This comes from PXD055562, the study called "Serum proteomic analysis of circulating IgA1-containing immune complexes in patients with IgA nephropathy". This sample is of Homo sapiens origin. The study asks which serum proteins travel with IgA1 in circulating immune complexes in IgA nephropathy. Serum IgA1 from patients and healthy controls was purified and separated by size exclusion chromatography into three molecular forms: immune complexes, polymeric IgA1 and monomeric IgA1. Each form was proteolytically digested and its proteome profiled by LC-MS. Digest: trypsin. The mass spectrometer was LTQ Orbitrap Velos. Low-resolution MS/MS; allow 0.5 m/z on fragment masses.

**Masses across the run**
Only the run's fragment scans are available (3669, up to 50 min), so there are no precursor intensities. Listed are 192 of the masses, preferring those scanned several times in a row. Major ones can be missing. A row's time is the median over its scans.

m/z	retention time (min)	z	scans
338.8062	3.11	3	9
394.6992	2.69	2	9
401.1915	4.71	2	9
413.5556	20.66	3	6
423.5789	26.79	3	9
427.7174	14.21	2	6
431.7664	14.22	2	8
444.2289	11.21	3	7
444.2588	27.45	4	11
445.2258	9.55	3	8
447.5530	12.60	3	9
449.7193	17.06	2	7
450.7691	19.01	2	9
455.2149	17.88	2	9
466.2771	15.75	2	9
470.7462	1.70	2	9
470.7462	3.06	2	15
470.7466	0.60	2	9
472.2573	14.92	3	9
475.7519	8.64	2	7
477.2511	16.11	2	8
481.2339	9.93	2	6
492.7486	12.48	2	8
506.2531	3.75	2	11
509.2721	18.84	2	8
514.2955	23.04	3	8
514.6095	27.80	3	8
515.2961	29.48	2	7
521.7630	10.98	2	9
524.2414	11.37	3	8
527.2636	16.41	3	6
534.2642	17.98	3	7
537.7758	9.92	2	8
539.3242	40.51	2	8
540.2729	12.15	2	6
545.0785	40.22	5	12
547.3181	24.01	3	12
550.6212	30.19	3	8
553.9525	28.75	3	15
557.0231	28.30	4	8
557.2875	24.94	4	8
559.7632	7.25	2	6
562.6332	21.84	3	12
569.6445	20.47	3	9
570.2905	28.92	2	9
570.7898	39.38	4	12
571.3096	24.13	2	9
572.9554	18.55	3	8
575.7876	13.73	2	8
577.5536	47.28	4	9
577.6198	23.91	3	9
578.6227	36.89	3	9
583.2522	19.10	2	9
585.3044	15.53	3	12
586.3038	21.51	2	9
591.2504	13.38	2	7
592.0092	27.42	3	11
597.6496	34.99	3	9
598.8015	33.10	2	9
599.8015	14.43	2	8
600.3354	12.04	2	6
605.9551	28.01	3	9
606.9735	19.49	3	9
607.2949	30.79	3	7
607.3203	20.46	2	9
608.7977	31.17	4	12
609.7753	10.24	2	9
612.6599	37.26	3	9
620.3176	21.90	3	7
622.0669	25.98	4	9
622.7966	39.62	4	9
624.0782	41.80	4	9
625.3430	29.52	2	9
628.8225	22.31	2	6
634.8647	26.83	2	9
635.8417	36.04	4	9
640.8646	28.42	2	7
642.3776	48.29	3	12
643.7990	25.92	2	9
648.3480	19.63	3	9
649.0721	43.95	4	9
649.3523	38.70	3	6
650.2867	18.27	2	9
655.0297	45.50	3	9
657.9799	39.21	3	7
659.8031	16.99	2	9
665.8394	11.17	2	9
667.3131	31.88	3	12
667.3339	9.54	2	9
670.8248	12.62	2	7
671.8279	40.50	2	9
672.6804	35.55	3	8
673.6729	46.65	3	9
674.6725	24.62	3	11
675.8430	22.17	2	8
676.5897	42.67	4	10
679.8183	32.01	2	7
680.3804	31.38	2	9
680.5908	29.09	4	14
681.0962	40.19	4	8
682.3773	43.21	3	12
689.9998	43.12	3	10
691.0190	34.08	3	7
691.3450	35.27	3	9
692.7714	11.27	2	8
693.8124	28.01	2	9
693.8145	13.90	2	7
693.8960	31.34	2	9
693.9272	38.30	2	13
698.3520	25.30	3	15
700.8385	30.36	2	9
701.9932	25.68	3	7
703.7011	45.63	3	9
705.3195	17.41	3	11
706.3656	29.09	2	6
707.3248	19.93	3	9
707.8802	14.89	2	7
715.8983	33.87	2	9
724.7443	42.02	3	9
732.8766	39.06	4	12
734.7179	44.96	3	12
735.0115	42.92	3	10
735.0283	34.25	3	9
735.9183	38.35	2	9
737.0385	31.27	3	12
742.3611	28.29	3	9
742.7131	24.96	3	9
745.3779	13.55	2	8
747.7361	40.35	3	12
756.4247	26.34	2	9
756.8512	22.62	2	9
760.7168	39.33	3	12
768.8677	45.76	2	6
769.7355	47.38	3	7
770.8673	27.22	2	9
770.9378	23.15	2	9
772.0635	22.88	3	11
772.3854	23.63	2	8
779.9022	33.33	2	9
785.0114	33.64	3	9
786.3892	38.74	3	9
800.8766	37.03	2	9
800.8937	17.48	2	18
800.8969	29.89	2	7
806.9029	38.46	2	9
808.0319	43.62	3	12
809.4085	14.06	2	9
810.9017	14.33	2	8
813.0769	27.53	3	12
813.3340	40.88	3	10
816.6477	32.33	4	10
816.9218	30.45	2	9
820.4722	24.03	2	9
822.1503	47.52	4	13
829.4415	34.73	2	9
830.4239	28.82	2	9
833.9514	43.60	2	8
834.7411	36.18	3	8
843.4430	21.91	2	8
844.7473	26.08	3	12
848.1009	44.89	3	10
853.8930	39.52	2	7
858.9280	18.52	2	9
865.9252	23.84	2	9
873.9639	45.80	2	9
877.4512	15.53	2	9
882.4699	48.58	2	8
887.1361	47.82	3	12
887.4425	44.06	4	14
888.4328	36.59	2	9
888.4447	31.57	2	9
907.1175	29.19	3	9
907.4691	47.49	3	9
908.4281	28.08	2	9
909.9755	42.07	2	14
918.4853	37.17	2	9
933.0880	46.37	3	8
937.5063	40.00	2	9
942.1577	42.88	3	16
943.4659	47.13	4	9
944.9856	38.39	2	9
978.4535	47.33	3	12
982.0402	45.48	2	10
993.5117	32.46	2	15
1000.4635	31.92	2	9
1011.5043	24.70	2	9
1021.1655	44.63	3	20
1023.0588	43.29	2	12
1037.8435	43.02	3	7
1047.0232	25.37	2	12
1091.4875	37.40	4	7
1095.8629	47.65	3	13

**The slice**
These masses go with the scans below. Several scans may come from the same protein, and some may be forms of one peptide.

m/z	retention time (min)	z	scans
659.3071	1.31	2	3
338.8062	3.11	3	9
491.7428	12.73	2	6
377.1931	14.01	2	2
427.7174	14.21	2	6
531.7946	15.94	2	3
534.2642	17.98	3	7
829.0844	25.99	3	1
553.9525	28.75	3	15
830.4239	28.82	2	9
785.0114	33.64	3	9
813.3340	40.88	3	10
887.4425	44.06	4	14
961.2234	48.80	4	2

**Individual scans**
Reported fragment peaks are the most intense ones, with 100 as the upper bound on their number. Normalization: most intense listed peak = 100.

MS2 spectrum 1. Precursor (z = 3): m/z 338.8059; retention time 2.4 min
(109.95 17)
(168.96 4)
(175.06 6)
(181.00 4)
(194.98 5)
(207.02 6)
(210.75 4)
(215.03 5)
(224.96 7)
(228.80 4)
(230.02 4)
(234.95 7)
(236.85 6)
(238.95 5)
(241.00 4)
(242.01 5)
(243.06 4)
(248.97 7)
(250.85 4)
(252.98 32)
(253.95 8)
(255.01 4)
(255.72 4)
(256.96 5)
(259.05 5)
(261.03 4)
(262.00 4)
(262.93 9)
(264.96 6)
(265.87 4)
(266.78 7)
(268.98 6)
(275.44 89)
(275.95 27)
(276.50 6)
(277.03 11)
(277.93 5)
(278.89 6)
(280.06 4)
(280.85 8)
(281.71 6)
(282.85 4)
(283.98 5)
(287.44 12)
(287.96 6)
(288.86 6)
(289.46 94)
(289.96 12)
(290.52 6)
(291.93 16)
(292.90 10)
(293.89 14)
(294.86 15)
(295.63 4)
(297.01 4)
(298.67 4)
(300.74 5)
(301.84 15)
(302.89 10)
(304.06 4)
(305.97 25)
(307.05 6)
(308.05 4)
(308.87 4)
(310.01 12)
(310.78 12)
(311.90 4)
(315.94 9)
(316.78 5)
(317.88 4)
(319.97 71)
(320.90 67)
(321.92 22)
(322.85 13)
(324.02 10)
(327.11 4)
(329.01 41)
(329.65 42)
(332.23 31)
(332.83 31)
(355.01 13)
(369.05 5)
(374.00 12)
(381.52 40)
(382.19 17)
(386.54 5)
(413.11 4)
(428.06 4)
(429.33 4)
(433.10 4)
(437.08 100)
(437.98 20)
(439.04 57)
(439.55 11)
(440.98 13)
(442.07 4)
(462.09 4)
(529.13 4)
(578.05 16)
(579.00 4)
What each peak is: {"y1 +R": 175.06, "y2 +M": 305.97, "y3 +M": 437.08, "y5^2+ +GH": 315.94, "y6^2+ +M": 381.52, "y7^2+ +D": 439.04, "b2 +HD": 252.98, "b4 +MG": 440.98, "b5 +H": 578.05, "b5^2+": 289.46, "b6^2+ +M": 355.01, "prec-H2O^3+": 332.83, "imm(H)": 109.95, "y3 13C": 437.98, "b4 13C": 442.07, "b5 13C": 579.00}
Interpretation: HDMGHMMR
P(correct): 0.99
Protein: Fibronectin (FN1, P02751)

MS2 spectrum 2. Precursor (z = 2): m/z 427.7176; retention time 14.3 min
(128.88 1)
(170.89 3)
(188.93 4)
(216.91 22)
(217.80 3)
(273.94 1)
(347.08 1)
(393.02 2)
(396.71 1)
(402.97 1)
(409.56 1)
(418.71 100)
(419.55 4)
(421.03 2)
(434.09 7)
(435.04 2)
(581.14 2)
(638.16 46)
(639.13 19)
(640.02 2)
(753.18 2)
What each peak is: {"y3 +SLK": 347.08, "y4 +S": 434.09, "y6 +GF": 638.16, "b2 +TD": 216.91, "b3 +G": 273.94, "b4 +F": 421.03, "b4-H2O": 402.97, "a2": 188.93, "prec-H2O^2+": 418.71, "y4 13C": 435.04, "y6 13C": 639.13}
Interpretation: TDGFSSLK
P(correct): 0.99
Protein: Apolipoprotein C-III (APOC3, P02656)

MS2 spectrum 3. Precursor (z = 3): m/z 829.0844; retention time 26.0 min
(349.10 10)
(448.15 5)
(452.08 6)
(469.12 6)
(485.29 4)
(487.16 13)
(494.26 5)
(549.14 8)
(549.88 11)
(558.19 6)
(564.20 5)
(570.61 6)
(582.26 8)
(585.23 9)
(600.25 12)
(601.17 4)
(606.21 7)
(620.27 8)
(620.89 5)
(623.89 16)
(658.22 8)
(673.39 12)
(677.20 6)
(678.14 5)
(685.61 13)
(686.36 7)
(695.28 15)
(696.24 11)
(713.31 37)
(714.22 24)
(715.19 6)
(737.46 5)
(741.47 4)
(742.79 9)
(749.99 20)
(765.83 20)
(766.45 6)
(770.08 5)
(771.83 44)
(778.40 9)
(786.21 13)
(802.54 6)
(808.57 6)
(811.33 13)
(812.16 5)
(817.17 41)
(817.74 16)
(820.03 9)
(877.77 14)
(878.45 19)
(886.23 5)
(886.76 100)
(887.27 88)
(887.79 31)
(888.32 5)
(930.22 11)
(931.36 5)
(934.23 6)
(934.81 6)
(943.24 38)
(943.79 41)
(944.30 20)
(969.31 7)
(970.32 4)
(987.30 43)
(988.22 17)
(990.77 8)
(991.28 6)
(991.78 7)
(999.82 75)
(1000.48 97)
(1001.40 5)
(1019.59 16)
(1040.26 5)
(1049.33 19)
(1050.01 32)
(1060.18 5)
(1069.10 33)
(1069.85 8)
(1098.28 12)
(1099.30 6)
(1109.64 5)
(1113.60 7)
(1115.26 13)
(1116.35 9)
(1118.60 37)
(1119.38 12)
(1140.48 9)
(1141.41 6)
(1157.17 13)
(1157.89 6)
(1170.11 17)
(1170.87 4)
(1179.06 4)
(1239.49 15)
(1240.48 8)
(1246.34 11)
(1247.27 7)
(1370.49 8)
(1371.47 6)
What each peak is: {"y3 +VCK": 349.10, "y4 +V": 448.15, "y5 +H": 585.23, "y8 +TDE": 930.22, "y9 +G": 987.30, "y10 +Q": 1115.26, "y11 +M": 1246.34, "y11^2+": 623.89, "y12^2+ +V": 673.39, "y16^2+": 887.27, "y17^2+ +L": 943.79, "y18^2+ +L": 1000.48, "y19^2+ +V": 1050.01, "y20^2+ +Q": 1113.60, "y20^3+": 742.79, "y21^2+ +S": 1157.17, "y21^3+": 771.83, "b5": 487.16, "b6 +L": 600.25, "b7 +L": 713.31, "b11": 1140.48, "b12 +V": 1239.49, "b12^2+": 620.27, "b13 +M": 1370.49, "b14^2+ +Q": 749.99, "b15^2+ +G": 778.40, "b19^2+": 1019.59, "b20^2+ +V": 1069.10, "b21^2+ +V": 1118.60, "b22^2+ +C": 1170.11, "y7-H2O": 811.33, "y9-H2O": 969.31, "b5-H2O": 469.12, "b6-H2O": 582.26, "b7-H2O": 695.28, "b16-H2O^2+": 820.03, "b6 13C": 601.17, "y7-H2O 13C": 812.16, "y8 13C": 931.36, "y9 13C": 988.22, "y10 13C": 1116.35, "b11 13C": 1141.41, "b12 13C": 1240.48, "y11 13C": 1247.27, "b13 13C": 1371.47}
Interpretation: ATSQVLLPSKDVMQGTDEHVVCK
P(correct): 0.99
Protein: Immunoglobulin heavy constant mu (IGHM, P01871)

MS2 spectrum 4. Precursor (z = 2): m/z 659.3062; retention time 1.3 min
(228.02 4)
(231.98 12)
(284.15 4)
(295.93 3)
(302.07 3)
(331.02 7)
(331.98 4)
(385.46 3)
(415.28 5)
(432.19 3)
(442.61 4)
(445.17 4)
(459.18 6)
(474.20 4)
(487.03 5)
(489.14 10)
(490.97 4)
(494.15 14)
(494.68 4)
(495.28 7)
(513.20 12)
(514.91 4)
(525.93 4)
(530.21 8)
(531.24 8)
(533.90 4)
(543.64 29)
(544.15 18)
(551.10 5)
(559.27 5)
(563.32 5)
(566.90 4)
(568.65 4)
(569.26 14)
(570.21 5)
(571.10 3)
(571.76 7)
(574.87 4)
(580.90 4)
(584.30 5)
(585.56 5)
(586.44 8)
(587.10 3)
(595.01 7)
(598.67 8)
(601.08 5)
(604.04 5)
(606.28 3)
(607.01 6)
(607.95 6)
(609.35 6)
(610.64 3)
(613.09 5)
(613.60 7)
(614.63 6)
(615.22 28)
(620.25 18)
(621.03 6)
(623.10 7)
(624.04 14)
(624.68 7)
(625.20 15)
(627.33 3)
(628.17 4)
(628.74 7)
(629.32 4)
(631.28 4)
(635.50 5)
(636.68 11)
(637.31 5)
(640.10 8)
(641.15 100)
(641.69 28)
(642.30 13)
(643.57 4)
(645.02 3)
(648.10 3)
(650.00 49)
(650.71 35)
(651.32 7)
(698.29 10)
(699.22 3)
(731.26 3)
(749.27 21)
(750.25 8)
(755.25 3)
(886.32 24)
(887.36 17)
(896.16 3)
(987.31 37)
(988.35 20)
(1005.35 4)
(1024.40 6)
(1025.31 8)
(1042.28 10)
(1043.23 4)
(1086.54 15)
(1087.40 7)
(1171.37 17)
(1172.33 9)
What each peak is: {"y5": 563.32, "y6 +G": 620.25, "y7 +E": 749.27, "y8 +H": 886.32, "y9 +T": 987.31, "y9^2+": 494.15, "y10 +V": 1086.54, "y10^2+": 543.64, "b2 +CQ": 231.98, "b3 +V": 331.02, "b4 +T": 432.19, "b5 +H": 569.26, "b6 +E": 698.29, "b7 +G": 755.25, "b10 +STV": 1042.28, "b11 +E": 1171.37, "y4-NH3": 459.18, "y7-H2O": 731.26, "y11-H2O^2+": 598.67, "b5-H2O": 551.10, "b10-H2O": 1024.40, "b10-NH3": 1025.31, "prec-H2O^2+": 650.00, "b5 13C": 570.21, "b6 13C": 699.22, "y7 13C": 750.25, "y8 13C": 887.36, "y9 13C": 988.35, "b10 13C": 1043.23, "y10 13C": 1087.40, "b11 13C": 1172.33}
Interpretation: CQVTHEGSTVEK
P(correct): 0.99
Protein: Immunoglobulin lambda constant 2 (IGLC2, P0DOY2) (or a close relative)

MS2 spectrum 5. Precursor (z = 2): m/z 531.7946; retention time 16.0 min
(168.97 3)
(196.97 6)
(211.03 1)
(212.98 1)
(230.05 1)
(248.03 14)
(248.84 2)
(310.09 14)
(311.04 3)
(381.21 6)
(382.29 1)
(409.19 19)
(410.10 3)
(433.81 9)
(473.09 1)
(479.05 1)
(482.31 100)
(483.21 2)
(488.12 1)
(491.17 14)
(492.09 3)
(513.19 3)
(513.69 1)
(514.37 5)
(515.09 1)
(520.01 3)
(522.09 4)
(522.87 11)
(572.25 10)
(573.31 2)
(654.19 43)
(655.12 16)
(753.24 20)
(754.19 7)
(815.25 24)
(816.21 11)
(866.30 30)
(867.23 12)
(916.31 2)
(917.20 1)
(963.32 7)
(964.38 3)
What each peak is: {"y2 +TK": 248.03, "y5 +GGE": 491.17, "y6 +Y": 654.19, "y7 +V": 753.24, "y8 +L": 866.30, "y8^2+": 433.81, "y9 +P": 963.32, "y9^2+": 482.31, "b2 +VP": 196.97, "b3 +L": 310.09, "b4 +V": 409.19, "b5 +Y": 572.25, "b8 +GGE": 815.25, "b9 +T": 916.31, "y5-H2O": 473.09, "a2": 168.97, "a4": 381.21, "prec-H2O^2+": 522.87, "b4 13C": 410.10, "y5 13C": 492.09, "b5 13C": 573.31, "y6 13C": 655.12, "y7 13C": 754.19, "b8 13C": 816.21, "y8 13C": 867.23, "b9 13C": 917.20, "y9 13C": 964.38}
Interpretation: VPLVYGGETK
P(correct): 0.99
Protein: Immunoglobulin J chain (JCHAIN, P01591)

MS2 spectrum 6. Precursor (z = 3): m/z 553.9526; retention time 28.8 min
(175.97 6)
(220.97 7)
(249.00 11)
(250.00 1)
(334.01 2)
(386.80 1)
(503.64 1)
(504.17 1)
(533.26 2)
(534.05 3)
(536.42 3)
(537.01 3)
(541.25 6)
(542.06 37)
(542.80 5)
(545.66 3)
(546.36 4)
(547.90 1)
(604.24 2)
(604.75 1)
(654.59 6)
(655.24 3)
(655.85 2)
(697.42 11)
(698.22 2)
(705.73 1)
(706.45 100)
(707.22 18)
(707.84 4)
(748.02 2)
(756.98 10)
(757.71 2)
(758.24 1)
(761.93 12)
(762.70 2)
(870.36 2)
What each peak is: {"y5": 541.25, "y8 +TDL": 870.36, "y11^2+ +VTH": 604.24, "y13^2+ +CT": 706.45, "y14^2+ +T": 756.98, "b2 +FT": 249.00, "y13-H2O^2+": 697.42, "a2": 220.97}
Interpretation: FTCTVTHTDLPSPLK
P(correct): 0.99
Protein: Immunoglobulin heavy constant mu (IGHM, P01871) (or a close relative)

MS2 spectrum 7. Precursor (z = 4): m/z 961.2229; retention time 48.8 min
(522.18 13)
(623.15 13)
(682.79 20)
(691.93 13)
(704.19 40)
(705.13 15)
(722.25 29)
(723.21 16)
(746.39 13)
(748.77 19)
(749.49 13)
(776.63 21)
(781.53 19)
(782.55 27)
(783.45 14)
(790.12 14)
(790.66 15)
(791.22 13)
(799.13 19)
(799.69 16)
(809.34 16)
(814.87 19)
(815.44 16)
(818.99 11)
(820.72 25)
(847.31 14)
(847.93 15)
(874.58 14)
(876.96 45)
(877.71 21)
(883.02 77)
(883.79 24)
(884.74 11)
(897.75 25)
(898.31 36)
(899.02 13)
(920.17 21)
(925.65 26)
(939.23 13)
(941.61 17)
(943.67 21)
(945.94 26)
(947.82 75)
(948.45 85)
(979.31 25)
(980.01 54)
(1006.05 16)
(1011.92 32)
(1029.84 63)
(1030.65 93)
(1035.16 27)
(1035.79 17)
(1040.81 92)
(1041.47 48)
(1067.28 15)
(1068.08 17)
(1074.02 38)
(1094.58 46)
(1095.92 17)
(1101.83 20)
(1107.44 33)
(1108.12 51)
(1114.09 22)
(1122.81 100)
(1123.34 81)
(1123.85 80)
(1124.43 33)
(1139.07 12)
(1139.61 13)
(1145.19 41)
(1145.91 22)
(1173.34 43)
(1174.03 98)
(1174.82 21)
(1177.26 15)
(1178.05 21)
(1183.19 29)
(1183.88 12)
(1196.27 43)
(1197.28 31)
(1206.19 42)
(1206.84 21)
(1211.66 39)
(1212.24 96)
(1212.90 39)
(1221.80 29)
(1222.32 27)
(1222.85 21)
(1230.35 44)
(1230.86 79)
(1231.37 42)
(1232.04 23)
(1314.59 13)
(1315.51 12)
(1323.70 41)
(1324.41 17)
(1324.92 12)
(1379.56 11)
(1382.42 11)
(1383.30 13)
What each peak is: {"y18^2+": 1029.84, "y19^2+ +E": 1094.58, "y20^2+ +G": 1123.34, "y21^2+ +T": 1174.03, "y22^2+ +N": 1230.86, "y23^2+ +W": 1323.70, "y23^3+": 883.02, "y26^3+ +EEE": 1011.92, "y28^3+ +VS": 1074.02, "y32^3+": 1212.24, "b5": 522.18, "b8 +TVS": 809.34, "b12^2+": 691.93}
Interpretation: AHSILTVSEEEWNTGETYTCVVAHEALPNRVTER
P(correct): 0.90
Protein: Immunoglobulin heavy constant mu (IGHM, P01871)

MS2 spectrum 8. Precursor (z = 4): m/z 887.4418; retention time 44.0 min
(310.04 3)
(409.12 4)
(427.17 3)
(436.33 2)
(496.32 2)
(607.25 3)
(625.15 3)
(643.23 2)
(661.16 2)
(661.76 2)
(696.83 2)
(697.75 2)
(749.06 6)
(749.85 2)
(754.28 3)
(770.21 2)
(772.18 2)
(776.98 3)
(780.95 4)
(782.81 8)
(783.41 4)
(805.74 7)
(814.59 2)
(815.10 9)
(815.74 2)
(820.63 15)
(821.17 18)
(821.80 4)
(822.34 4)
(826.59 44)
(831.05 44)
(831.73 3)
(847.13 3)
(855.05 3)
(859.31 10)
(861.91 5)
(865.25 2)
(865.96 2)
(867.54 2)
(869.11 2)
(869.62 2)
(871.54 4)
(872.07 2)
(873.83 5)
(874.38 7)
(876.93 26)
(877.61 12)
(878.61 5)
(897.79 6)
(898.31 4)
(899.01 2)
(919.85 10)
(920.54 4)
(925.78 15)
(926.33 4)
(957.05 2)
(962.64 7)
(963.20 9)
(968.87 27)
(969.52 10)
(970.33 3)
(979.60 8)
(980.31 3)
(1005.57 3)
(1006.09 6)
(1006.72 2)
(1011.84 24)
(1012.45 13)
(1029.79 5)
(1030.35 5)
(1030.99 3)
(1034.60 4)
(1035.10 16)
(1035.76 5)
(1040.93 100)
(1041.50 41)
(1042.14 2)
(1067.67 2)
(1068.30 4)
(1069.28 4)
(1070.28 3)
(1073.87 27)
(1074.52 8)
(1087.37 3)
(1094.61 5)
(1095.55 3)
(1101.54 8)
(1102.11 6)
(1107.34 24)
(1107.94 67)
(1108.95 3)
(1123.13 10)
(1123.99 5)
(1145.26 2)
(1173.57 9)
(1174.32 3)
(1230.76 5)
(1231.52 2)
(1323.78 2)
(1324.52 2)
Relative to scan 7, this peptide measures about 295.12 Da lighter. Shared peaks include that scan's y19^2+, y20^2+, y22^2+, y23^2+, y26^3+ and y28^3+.
What each peak is: {"y7": 871.54, "y17^2+": 979.60, "y19^2+ +ET": 1094.61, "y20^2+ +G": 1123.13, "y22^2+ +NT": 1230.76, "y22^3+": 821.17, "y23^2+ +W": 1323.78, "y24^3+ +E": 925.78, "y25^3+ +E": 968.87, "y26^3+ +E": 1011.84, "y27^3+ +S": 1040.93, "y28^3+ +V": 1073.87, "y29^3+ +T": 1107.94, "b15^2+": 876.93}
Interpretation: ILTVSEEEWNTGETYTCVVAHEALPNRVTER
P(correct): 0.90
Protein: Immunoglobulin heavy constant mu (IGHM, P01871)

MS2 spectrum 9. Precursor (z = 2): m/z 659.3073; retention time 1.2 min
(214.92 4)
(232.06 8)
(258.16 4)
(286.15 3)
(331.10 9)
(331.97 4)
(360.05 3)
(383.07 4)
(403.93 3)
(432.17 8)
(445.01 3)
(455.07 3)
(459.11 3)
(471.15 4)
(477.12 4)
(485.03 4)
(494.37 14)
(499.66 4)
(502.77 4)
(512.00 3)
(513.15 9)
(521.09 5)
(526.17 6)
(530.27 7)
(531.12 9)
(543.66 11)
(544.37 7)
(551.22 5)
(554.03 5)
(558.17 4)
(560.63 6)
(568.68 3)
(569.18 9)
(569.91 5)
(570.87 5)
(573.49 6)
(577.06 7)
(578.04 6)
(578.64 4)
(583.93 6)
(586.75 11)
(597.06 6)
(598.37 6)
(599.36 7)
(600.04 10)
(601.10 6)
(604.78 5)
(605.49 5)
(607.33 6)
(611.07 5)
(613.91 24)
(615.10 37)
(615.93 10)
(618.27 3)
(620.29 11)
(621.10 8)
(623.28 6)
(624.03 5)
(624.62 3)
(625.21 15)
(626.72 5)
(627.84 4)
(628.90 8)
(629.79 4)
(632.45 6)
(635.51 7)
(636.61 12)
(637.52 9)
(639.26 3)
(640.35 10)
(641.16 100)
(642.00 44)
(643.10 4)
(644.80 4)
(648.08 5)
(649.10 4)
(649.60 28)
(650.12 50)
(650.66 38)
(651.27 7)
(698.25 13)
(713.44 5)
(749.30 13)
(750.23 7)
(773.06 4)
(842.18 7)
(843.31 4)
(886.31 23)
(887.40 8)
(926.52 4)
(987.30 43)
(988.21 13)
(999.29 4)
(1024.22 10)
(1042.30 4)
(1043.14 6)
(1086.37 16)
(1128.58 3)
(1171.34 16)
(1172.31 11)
The same precursor as scan 4 and at about the same time. Shared peaks include scan 4's b11, y6, y7, y8, y9, y9^2+, y10 and y10^2+.
What each peak is: {"y6": 620.29, "y7 +E": 749.30, "y8 +H": 886.31, "y9 +T": 987.30, "y9^2+": 494.37, "y10 +V": 1086.37, "y10^2+": 543.66, "b2 +CQ": 232.06, "b3 +V": 331.10, "b4 +T": 432.17, "b5 +H": 569.18, "b6 +E": 698.25, "b8 +GS": 842.18, "b10 +TV": 1042.30, "b11 +E": 1171.34, "y4-NH3": 459.11, "b2-NH3": 214.92, "b5-H2O": 551.22, "b10-H2O": 1024.22, "prec-H2O^2+": 650.12, "y7 13C": 750.23, "b8 13C": 843.31, "y8 13C": 887.40, "y9 13C": 988.21, "b11 13C": 1172.31}
Interpretation: CQVTHEGSTVEK
P(correct): 0.99
Protein: Immunoglobulin lambda constant 2 (IGLC2, P0DOY2) (or a close relative)

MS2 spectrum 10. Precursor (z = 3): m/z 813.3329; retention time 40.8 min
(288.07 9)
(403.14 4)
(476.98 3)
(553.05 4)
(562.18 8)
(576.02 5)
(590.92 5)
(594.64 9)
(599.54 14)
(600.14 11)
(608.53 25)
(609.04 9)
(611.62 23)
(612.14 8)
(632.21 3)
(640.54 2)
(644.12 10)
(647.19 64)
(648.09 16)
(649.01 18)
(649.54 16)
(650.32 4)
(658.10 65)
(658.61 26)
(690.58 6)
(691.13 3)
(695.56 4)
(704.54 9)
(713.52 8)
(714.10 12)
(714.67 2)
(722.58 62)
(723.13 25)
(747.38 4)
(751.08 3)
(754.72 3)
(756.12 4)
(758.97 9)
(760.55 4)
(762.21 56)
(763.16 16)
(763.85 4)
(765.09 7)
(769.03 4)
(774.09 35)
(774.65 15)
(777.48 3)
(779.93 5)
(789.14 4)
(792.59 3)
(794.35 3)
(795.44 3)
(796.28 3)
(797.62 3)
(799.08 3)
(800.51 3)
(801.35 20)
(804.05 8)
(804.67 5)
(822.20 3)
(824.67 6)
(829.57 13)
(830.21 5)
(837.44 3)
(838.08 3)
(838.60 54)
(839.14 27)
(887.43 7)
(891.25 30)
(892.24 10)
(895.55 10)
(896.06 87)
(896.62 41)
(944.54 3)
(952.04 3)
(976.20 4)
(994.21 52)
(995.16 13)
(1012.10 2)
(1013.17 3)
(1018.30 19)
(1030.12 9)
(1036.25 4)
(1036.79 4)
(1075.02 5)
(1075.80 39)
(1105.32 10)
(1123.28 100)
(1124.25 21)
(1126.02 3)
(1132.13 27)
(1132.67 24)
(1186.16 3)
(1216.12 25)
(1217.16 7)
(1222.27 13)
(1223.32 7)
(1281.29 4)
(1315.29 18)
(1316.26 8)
What each peak is: {"y2 +LR": 288.07, "y3 +D": 403.14, "y5 +PF": 647.19, "y6 +D": 762.21, "y7 +E": 891.25, "y8 +C": 994.21, "y9 +E": 1123.28, "y10 +V": 1222.27, "y10^2+": 611.62, "y11^2+ +W": 704.54, "b9": 1030.12, "b10 +W": 1216.12, "b10^2+": 608.53, "b11 +V": 1315.29, "b11^2+": 658.10, "b12^2+ +E": 722.58, "b13^2+ +C": 774.09, "b14^2+ +E": 838.60, "b15^2+ +D": 896.06, "b17^2+ +PF": 1018.30, "b18^2+ +D": 1075.80, "b19^2+ +L": 1132.13, "y9-H2O": 1105.32, "b5-NH3": 553.05, "b9-NH3": 1013.17, "b10-H2O^2+": 599.54, "b11-NH3^2+ or b11-H2O^2+": 649.54, "b12-NH3^2+ or b12-H2O^2+": 714.10, "y5 13C": 648.09, "y6 13C": 763.16, "y7 13C": 892.24, "y8 13C": 995.16, "y9 13C": 1124.25, "b10 13C": 1217.16, "y10 13C": 1223.32, "b11 13C": 1316.26}
Interpretation: NTCNHDEDTWVECEDPFDLR
P(correct): 0.90
Protein: CD5 antigen-like (CD5L, O43866)

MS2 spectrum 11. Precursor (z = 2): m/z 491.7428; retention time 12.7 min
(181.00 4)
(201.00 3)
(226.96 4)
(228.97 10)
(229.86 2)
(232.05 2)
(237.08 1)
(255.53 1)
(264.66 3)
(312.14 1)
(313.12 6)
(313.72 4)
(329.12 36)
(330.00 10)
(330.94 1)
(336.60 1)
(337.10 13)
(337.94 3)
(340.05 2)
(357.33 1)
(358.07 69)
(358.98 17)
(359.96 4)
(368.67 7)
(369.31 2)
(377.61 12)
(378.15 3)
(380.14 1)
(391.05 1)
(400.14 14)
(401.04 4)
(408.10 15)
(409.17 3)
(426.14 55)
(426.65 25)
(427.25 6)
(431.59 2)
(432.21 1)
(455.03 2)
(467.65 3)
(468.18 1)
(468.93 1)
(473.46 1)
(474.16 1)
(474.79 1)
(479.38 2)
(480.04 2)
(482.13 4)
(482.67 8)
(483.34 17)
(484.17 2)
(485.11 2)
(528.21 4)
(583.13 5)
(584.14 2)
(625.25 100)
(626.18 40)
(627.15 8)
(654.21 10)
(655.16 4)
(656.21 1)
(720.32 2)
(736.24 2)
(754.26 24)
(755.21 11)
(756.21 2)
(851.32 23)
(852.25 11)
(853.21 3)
What each peak is: {"y3 +PGR": 329.12, "y4 +A": 400.14, "y5 +Q": 528.21, "y5^2+": 264.66, "y6 +P": 625.25, "y6^2+": 313.12, "y7 +E": 754.26, "y7^2+": 377.61, "y8 +P": 851.32, "y8^2+": 426.14, "b2 +MP": 228.97, "b3 +E": 358.07, "b5 +PQ": 583.13, "b6 +A": 654.21, "a2": 201.00, "prec-H2O^2+": 482.67, "b3 13C": 358.98, "y4 13C": 401.04, "b5 13C": 584.14, "y6 13C": 626.18, "b6 13C": 655.16, "y7 13C": 755.21, "y8 13C": 852.25}
Interpretation: MPEPQAPGR
P(correct): 0.99
Protein: Immunoglobulin heavy constant mu (IGHM, P01871) (or a close relative)

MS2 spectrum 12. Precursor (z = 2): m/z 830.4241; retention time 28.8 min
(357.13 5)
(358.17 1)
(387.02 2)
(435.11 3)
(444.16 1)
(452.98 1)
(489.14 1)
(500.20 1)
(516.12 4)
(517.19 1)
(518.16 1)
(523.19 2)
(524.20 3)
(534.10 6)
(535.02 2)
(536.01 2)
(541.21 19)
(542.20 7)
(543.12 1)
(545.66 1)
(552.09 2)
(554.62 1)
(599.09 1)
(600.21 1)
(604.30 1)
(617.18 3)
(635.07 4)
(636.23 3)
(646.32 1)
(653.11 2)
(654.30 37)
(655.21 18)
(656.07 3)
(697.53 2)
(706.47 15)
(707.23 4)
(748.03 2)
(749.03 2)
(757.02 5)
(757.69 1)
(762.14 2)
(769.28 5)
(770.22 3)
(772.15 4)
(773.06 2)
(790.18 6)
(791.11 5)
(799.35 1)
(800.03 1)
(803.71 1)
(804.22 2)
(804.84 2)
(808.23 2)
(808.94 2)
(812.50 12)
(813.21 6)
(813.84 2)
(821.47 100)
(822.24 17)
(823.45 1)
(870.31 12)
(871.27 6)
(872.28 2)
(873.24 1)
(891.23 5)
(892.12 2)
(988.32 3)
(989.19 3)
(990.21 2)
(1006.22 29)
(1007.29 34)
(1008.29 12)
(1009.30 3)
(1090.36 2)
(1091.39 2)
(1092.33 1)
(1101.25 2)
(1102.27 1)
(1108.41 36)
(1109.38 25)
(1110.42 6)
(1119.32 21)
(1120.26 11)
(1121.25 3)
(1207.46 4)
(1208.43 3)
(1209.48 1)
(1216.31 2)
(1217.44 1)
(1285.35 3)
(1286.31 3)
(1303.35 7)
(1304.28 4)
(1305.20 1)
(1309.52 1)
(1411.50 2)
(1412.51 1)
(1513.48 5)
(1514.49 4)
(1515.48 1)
Same neutral mass as scan 6, in a different charge state and at about the same time. The peaks in common include that scan's y5, y8 and y13^2+.
What each peak is: {"y3 +PLK": 357.13, "y5 +PS": 541.21, "y6 +L": 654.30, "y7 +D": 769.28, "y8 +T": 870.31, "y9 +H": 1007.29, "y10 +T": 1108.41, "y11 +V": 1207.46, "y13 +CT": 1411.50, "y13^2+": 706.47, "b5": 552.09, "b7 +TH": 790.18, "b8 +T": 891.23, "b9 +D": 1006.22, "b10 +L": 1119.32, "b12 +PS": 1303.35, "b14 +PL": 1513.48, "y5-H2O": 523.19, "y10-H2O": 1090.36, "b4-H2O": 435.11, "b5-H2O": 534.10, "b6-H2O": 635.07, "b7-H2O": 772.15, "b9-H2O": 988.32, "b10-H2O": 1101.25, "b12-H2O": 1285.35, "prec-H2O^2+": 821.47, "y3 13C": 358.17, "b5-H2O 13C": 535.02, "y5 13C": 542.20, "y6 13C": 655.21, "y7 13C": 770.22, "b7-H2O 13C": 773.06, "y8 13C": 871.27, "b8 13C": 892.12, "y9 13C": 1008.29, "b10-H2O 13C": 1102.27, "y10 13C": 1109.38, "b10 13C": 1120.26, "y11 13C": 1208.43, "b12 13C": 1304.28, "y13 13C": 1412.51, "b14 13C": 1514.49}
Interpretation: FTCTVTHTDLPSPLK
P(correct): 0.99
Protein: Immunoglobulin heavy constant mu (IGHM, P01871) (or a close relative)

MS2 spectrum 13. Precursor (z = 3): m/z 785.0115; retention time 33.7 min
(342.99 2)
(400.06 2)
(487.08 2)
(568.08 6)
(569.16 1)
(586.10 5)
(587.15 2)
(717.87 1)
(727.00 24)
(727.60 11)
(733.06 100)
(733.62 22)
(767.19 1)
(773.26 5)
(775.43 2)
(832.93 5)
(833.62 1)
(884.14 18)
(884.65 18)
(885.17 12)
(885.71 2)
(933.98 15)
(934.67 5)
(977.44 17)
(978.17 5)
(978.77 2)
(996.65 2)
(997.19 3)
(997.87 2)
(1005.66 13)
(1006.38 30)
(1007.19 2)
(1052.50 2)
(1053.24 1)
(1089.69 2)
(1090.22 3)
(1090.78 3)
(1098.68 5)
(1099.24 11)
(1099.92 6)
What each peak is: {"y13^2+": 775.43, "y14^2+ +D": 832.93, "y15^2+ +C": 884.65, "y16^2+ +V": 933.98, "y17^2+ +S": 977.44, "y18^2+ +G": 1006.38, "y19^2+ +W": 1099.24, "y19^3+": 733.06, "b3 +GVW": 342.99, "b4 +G": 400.06, "b5 +S": 487.08, "b6 +V": 586.10, "b6 13C": 587.15}
Interpretation: GVWGSVCDDNWGEKEDQVVCK
P(correct): 0.99
Protein: CD5 antigen-like (CD5L, O43866)

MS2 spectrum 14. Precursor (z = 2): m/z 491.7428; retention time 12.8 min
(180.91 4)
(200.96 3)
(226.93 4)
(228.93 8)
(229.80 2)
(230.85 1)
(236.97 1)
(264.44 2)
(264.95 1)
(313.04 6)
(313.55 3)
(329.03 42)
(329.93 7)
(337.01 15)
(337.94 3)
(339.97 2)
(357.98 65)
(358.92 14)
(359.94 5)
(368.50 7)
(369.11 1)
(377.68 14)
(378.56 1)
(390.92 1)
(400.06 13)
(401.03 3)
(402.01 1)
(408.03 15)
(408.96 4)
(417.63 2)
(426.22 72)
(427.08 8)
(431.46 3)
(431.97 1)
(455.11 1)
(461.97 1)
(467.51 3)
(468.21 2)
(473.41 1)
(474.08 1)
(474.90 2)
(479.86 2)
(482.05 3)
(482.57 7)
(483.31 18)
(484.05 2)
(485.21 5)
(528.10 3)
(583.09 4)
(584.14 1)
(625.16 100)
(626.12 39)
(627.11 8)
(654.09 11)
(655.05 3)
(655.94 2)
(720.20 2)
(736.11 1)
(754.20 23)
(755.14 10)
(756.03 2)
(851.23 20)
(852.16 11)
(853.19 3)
Same precursor as scan 11 and at about the same time. Shared peaks include that scan's y4, y5, y6, y6^2+, y7, y7^2+, y8 and y8^2+.
What each peak is: {"y3 +PGR": 329.03, "y4 +A": 400.06, "y5 +Q": 528.10, "y6 +P": 625.16, "y6^2+": 313.04, "y7 +E": 754.20, "y7^2+": 377.68, "y8 +P": 851.23, "y8^2+": 426.22, "b2 +MP": 228.93, "b3 +E": 357.98, "b5 +PQ": 583.09, "b6 +A": 654.09, "a2": 200.96, "prec-H2O^2+": 482.57, "b3 13C": 358.92, "y4 13C": 401.03, "b5 13C": 584.14, "y6 13C": 626.12, "b6 13C": 655.05, "y7 13C": 755.14, "y8 13C": 852.16}
Interpretation: MPEPQAPGR
P(correct): 0.99
Protein: Immunoglobulin heavy constant mu (IGHM, P01871) (or a close relative)

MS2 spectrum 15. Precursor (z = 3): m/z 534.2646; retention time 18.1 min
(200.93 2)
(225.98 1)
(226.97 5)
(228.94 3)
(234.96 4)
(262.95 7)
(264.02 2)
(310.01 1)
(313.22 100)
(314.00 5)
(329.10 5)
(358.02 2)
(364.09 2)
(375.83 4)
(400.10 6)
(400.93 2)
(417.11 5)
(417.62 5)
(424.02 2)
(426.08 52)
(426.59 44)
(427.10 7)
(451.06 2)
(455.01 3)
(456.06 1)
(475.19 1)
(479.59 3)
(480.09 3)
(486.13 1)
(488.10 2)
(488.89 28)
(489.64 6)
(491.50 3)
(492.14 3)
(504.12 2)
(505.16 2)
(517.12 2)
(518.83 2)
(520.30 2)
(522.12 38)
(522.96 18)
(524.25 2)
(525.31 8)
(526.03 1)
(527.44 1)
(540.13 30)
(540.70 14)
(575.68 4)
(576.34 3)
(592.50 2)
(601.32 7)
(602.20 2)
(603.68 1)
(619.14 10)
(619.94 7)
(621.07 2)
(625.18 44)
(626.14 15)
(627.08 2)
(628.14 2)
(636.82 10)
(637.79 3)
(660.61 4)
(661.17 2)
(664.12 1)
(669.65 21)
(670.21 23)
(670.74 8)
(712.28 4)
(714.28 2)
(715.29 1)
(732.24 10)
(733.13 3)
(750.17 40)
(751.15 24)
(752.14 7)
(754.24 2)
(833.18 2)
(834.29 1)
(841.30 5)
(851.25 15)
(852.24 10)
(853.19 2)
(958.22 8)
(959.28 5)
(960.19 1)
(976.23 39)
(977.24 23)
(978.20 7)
Compared with scan 11, this peptide measures about 618.30 Da heavier. Recurring here: that scan's y3, y4, y6, y6^2+, y7, y8 and y8^2+. Shifted by that mass: scan 11's b3 to 976.23 (b9 here).
What each peak is: {"y3 +PGR": 329.10, "y4 +A": 400.10, "y6 +PQ": 625.18, "y6^2+": 313.22, "y7 +E": 754.24, "y8 +P": 851.25, "y8^2+": 426.08, "y9^2+ +M": 491.50, "y10^2+ +P": 540.13, "y11^2+ +A": 575.68, "y13^2+ +TS": 670.21, "b2 +YV": 262.95, "b5 +TSA": 522.12, "b7 +PM": 750.17, "b9 +PE": 976.23, "b9^2+": 488.89, "b12^2+ +PQA": 636.82, "b5-H2O": 504.12, "b7-H2O": 732.24, "b9-H2O": 958.22, "b9-H2O^2+": 479.59, "a2": 234.96, "b6 or y12^2+": 619.14, "y4 13C": 400.93, "y6 13C": 626.14, "b7-H2O 13C": 733.13, "b7 13C": 751.15, "y8 13C": 852.24, "b9-H2O 13C": 959.28, "b9 13C": 977.24}
Interpretation: YVTSAPMPEPQAPGR
P(correct): 0.99
Protein: Immunoglobulin heavy constant mu (IGHM, P01871) (or a close relative)

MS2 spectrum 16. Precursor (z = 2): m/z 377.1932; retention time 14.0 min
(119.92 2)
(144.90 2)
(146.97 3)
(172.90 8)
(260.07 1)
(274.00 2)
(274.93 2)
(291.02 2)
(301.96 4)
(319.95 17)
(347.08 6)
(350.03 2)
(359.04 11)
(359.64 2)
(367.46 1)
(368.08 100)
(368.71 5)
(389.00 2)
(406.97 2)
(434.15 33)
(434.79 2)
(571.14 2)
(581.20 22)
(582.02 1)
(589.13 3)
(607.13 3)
Relative to scan 2, the neutral mass is about 101.05 Da lighter. Recurring here: that scan's y3 and y4. Moved by the same mass: scan 2's b3 to 172.90 (b2 here), b4 to 319.95 (b3 here).
What each peak is: {"y1 +K": 146.97, "y2 +L": 260.07, "y3 +S": 347.08, "y4 +S": 434.15, "y5 +F": 581.20, "b2 +DG": 172.90, "b3 +F": 319.95, "b6 +SSL": 607.13, "b3-H2O": 301.96, "b4-H2O": 389.00, "b6-H2O": 589.13, "a2": 144.90, "prec-H2O^2+": 368.08, "imm(F)": 119.92, "y5 13C": 582.02}
Interpretation: DGFSSLK
P(correct): 0.99
Protein: Apolipoprotein C-III (APOC3, P02656)

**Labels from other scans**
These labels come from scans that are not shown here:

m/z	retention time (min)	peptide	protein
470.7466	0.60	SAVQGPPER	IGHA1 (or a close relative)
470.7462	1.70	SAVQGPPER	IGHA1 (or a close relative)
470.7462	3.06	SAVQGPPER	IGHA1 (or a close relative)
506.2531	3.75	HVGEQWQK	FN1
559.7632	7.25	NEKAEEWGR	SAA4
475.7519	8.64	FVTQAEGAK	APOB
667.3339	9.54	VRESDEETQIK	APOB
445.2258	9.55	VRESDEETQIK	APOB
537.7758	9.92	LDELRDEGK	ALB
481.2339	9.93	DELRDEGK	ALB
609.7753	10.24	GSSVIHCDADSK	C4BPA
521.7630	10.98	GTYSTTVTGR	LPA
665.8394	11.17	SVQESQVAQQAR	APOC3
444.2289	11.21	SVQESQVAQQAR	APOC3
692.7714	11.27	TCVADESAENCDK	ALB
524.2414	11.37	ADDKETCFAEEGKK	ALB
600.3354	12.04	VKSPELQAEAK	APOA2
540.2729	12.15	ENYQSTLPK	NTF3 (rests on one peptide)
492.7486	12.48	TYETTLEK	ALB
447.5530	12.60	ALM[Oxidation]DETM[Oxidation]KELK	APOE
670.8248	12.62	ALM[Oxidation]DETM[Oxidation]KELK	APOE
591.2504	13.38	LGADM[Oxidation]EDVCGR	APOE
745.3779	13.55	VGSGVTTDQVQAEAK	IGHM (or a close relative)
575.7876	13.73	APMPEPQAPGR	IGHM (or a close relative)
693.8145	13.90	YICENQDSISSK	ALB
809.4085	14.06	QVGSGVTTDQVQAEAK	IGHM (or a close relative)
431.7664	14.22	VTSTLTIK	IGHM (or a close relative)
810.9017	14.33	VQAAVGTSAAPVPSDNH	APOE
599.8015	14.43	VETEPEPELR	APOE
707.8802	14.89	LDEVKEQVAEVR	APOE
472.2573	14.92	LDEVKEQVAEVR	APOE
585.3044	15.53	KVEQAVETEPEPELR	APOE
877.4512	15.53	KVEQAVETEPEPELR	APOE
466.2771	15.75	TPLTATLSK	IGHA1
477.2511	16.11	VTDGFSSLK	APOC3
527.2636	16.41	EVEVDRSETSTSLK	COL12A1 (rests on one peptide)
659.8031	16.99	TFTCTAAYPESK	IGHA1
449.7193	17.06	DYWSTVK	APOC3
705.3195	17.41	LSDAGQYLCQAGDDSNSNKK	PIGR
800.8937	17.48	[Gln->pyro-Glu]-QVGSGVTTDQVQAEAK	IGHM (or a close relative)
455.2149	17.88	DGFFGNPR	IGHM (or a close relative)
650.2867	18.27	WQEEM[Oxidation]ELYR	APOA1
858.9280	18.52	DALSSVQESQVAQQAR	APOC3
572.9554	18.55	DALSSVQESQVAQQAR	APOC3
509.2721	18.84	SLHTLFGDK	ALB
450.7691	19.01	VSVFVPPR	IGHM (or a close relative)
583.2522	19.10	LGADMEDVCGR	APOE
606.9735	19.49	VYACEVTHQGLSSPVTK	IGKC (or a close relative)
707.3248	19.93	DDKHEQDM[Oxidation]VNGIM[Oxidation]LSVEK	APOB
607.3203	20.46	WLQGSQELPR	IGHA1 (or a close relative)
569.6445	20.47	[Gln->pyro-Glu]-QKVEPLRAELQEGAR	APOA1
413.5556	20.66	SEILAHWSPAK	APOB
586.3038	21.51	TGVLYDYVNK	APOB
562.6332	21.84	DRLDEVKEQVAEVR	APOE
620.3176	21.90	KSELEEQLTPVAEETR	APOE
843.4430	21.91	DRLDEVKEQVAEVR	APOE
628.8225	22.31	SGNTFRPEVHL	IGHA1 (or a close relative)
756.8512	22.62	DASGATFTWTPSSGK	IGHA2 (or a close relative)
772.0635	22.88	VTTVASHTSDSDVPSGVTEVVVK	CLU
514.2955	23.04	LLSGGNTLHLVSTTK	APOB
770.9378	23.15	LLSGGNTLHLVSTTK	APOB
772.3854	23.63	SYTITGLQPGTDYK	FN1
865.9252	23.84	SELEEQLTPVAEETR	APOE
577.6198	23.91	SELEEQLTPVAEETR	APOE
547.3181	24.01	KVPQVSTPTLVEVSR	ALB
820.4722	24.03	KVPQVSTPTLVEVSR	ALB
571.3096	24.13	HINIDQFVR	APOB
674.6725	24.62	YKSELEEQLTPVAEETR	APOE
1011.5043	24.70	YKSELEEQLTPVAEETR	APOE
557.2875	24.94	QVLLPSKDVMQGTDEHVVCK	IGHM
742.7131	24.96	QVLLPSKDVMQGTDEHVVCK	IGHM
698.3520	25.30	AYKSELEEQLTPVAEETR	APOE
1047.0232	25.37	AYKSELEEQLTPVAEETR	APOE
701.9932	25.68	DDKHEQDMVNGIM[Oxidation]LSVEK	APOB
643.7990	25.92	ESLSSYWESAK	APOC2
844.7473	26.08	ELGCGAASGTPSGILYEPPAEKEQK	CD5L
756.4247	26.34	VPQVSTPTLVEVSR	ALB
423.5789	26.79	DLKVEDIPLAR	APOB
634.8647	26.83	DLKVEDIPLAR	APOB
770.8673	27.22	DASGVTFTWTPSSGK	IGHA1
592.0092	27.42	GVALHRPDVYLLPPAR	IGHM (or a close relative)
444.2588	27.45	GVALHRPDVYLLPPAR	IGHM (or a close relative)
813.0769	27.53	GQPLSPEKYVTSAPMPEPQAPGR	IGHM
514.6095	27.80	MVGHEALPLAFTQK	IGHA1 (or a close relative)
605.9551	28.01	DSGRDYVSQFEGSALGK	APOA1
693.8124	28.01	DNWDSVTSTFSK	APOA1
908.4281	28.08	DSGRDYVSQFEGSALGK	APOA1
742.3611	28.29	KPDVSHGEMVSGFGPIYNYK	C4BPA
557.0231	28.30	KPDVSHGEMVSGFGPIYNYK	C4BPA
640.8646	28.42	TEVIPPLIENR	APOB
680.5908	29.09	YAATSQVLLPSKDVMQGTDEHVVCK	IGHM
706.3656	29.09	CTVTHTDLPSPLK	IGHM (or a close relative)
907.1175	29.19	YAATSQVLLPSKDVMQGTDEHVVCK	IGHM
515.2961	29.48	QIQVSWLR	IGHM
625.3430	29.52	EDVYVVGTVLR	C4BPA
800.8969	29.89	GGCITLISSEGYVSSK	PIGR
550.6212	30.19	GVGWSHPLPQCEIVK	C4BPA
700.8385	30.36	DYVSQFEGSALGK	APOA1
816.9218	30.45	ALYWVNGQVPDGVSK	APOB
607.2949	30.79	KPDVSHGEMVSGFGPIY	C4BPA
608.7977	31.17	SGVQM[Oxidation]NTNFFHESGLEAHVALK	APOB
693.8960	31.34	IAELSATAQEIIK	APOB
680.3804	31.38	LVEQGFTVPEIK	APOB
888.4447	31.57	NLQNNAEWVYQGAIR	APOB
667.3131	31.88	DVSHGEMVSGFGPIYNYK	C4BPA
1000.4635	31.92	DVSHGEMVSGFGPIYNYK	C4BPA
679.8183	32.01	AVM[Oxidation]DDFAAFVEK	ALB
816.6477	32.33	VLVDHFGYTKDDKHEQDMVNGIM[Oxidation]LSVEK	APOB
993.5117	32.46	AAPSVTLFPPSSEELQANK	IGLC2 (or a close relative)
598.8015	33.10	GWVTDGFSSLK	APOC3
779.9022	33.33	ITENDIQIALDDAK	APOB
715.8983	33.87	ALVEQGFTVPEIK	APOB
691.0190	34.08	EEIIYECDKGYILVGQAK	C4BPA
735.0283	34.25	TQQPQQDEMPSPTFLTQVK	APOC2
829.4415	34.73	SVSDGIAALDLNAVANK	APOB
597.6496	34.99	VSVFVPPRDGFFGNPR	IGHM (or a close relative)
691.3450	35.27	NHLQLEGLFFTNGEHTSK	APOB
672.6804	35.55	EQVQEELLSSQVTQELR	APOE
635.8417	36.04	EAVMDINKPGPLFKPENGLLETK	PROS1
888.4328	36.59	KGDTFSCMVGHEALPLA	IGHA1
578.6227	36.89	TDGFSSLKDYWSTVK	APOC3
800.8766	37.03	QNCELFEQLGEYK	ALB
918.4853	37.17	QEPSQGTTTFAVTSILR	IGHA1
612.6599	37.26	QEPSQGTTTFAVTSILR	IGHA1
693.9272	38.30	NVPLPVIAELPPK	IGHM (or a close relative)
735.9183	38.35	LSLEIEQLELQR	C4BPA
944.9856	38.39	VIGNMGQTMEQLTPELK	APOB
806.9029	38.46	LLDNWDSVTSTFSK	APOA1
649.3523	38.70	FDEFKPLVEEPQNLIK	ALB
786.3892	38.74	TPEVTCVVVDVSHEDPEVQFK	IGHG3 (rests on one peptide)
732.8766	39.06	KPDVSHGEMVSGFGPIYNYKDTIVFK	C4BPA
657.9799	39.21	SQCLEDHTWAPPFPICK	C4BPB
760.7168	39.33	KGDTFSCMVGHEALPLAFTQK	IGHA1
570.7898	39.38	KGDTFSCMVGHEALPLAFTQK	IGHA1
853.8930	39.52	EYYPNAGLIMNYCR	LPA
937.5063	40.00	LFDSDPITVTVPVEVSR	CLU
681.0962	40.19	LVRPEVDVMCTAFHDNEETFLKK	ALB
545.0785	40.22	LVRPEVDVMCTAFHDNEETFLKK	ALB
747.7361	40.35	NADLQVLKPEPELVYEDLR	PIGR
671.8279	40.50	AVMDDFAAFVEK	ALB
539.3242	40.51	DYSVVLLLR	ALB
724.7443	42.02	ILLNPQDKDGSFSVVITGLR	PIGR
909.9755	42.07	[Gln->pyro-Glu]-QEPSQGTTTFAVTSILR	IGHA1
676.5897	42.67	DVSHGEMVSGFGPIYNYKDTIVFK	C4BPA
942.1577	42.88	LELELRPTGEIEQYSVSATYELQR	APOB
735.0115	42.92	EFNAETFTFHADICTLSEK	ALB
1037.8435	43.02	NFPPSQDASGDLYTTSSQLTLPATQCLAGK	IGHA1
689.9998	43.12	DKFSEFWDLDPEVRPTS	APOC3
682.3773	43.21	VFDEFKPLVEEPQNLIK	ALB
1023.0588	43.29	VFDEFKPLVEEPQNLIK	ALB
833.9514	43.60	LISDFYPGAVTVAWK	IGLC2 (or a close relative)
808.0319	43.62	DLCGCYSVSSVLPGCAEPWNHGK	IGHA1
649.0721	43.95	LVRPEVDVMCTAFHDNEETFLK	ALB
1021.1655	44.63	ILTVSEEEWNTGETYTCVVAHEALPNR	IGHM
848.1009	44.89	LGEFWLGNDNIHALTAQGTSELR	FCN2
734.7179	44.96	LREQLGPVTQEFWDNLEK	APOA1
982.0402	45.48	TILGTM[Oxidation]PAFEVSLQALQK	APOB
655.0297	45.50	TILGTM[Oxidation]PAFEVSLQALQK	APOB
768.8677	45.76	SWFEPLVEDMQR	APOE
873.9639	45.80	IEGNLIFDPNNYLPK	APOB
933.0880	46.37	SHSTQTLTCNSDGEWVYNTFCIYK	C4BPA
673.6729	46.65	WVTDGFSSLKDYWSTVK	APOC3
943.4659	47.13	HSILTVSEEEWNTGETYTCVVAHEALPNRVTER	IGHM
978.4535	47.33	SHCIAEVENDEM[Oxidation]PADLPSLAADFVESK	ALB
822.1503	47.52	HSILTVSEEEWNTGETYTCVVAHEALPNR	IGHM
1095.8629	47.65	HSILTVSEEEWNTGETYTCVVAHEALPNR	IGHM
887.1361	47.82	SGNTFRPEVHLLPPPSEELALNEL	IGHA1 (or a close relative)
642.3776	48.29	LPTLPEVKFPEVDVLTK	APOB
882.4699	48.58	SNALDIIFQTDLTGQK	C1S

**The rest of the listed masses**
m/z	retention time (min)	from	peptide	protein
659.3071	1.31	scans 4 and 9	CQVTHEGSTVEK	IGLC2 (or a close relative)
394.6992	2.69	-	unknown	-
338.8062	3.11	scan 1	HDMGHMMR	FN1
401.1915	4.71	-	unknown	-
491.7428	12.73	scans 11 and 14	MPEPQAPGR	IGHM (or a close relative)
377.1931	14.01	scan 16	DGFSSLK	APOC3
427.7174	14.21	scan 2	TDGFSSLK	APOC3
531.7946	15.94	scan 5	VPLVYGGETK	JCHAIN
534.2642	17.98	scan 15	YVTSAPMPEPQAPGR	IGHM (or a close relative)
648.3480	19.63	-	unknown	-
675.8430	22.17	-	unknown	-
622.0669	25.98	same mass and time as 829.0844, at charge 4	ATSQVLLPSKDVMQGTDEHVVCK	IGHM
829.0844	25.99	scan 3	ATSQVLLPSKDVMQGTDEHVVCK	IGHM
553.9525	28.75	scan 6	FTCTVTHTDLPSPLK	IGHM (or a close relative)
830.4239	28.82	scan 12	FTCTVTHTDLPSPLK	IGHM (or a close relative)
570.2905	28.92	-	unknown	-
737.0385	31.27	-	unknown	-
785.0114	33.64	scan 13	GVWGSVCDDNWGEKEDQVVCK	CD5L
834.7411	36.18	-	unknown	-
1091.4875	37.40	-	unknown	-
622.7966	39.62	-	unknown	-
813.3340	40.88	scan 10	NTCNHDEDTWVECEDPFDLR	CD5L
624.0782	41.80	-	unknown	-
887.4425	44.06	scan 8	ILTVSEEEWNTGETYTCVVAHEALPNRVTER	IGHM
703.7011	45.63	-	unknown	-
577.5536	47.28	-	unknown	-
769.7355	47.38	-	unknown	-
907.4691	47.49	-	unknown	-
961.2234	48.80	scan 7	AHSILTVSEEEWNTGETYTCVVAHEALPNRVTER	IGHM

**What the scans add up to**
- Scans 2 and 16: 2 peptides of Apolipoprotein C-III (APOC3, P02656). These scans cover residues 64-71 of its 99 residues.
- Scans 3, 6, 7, 8, 11, 12, 14 and 15: 6 peptides of Immunoglobulin heavy constant mu (IGHM, P01871). These scans cover residues 67-89, 301-315, 377-391 and 394-427 of its 474 residues. 3 of the peptides could also come from a close relative.
- Scans 10 and 13: 2 peptides of CD5 antigen-like (CD5L, O43866). These scans cover residues 226-245 and 263-283 of its 347 residues.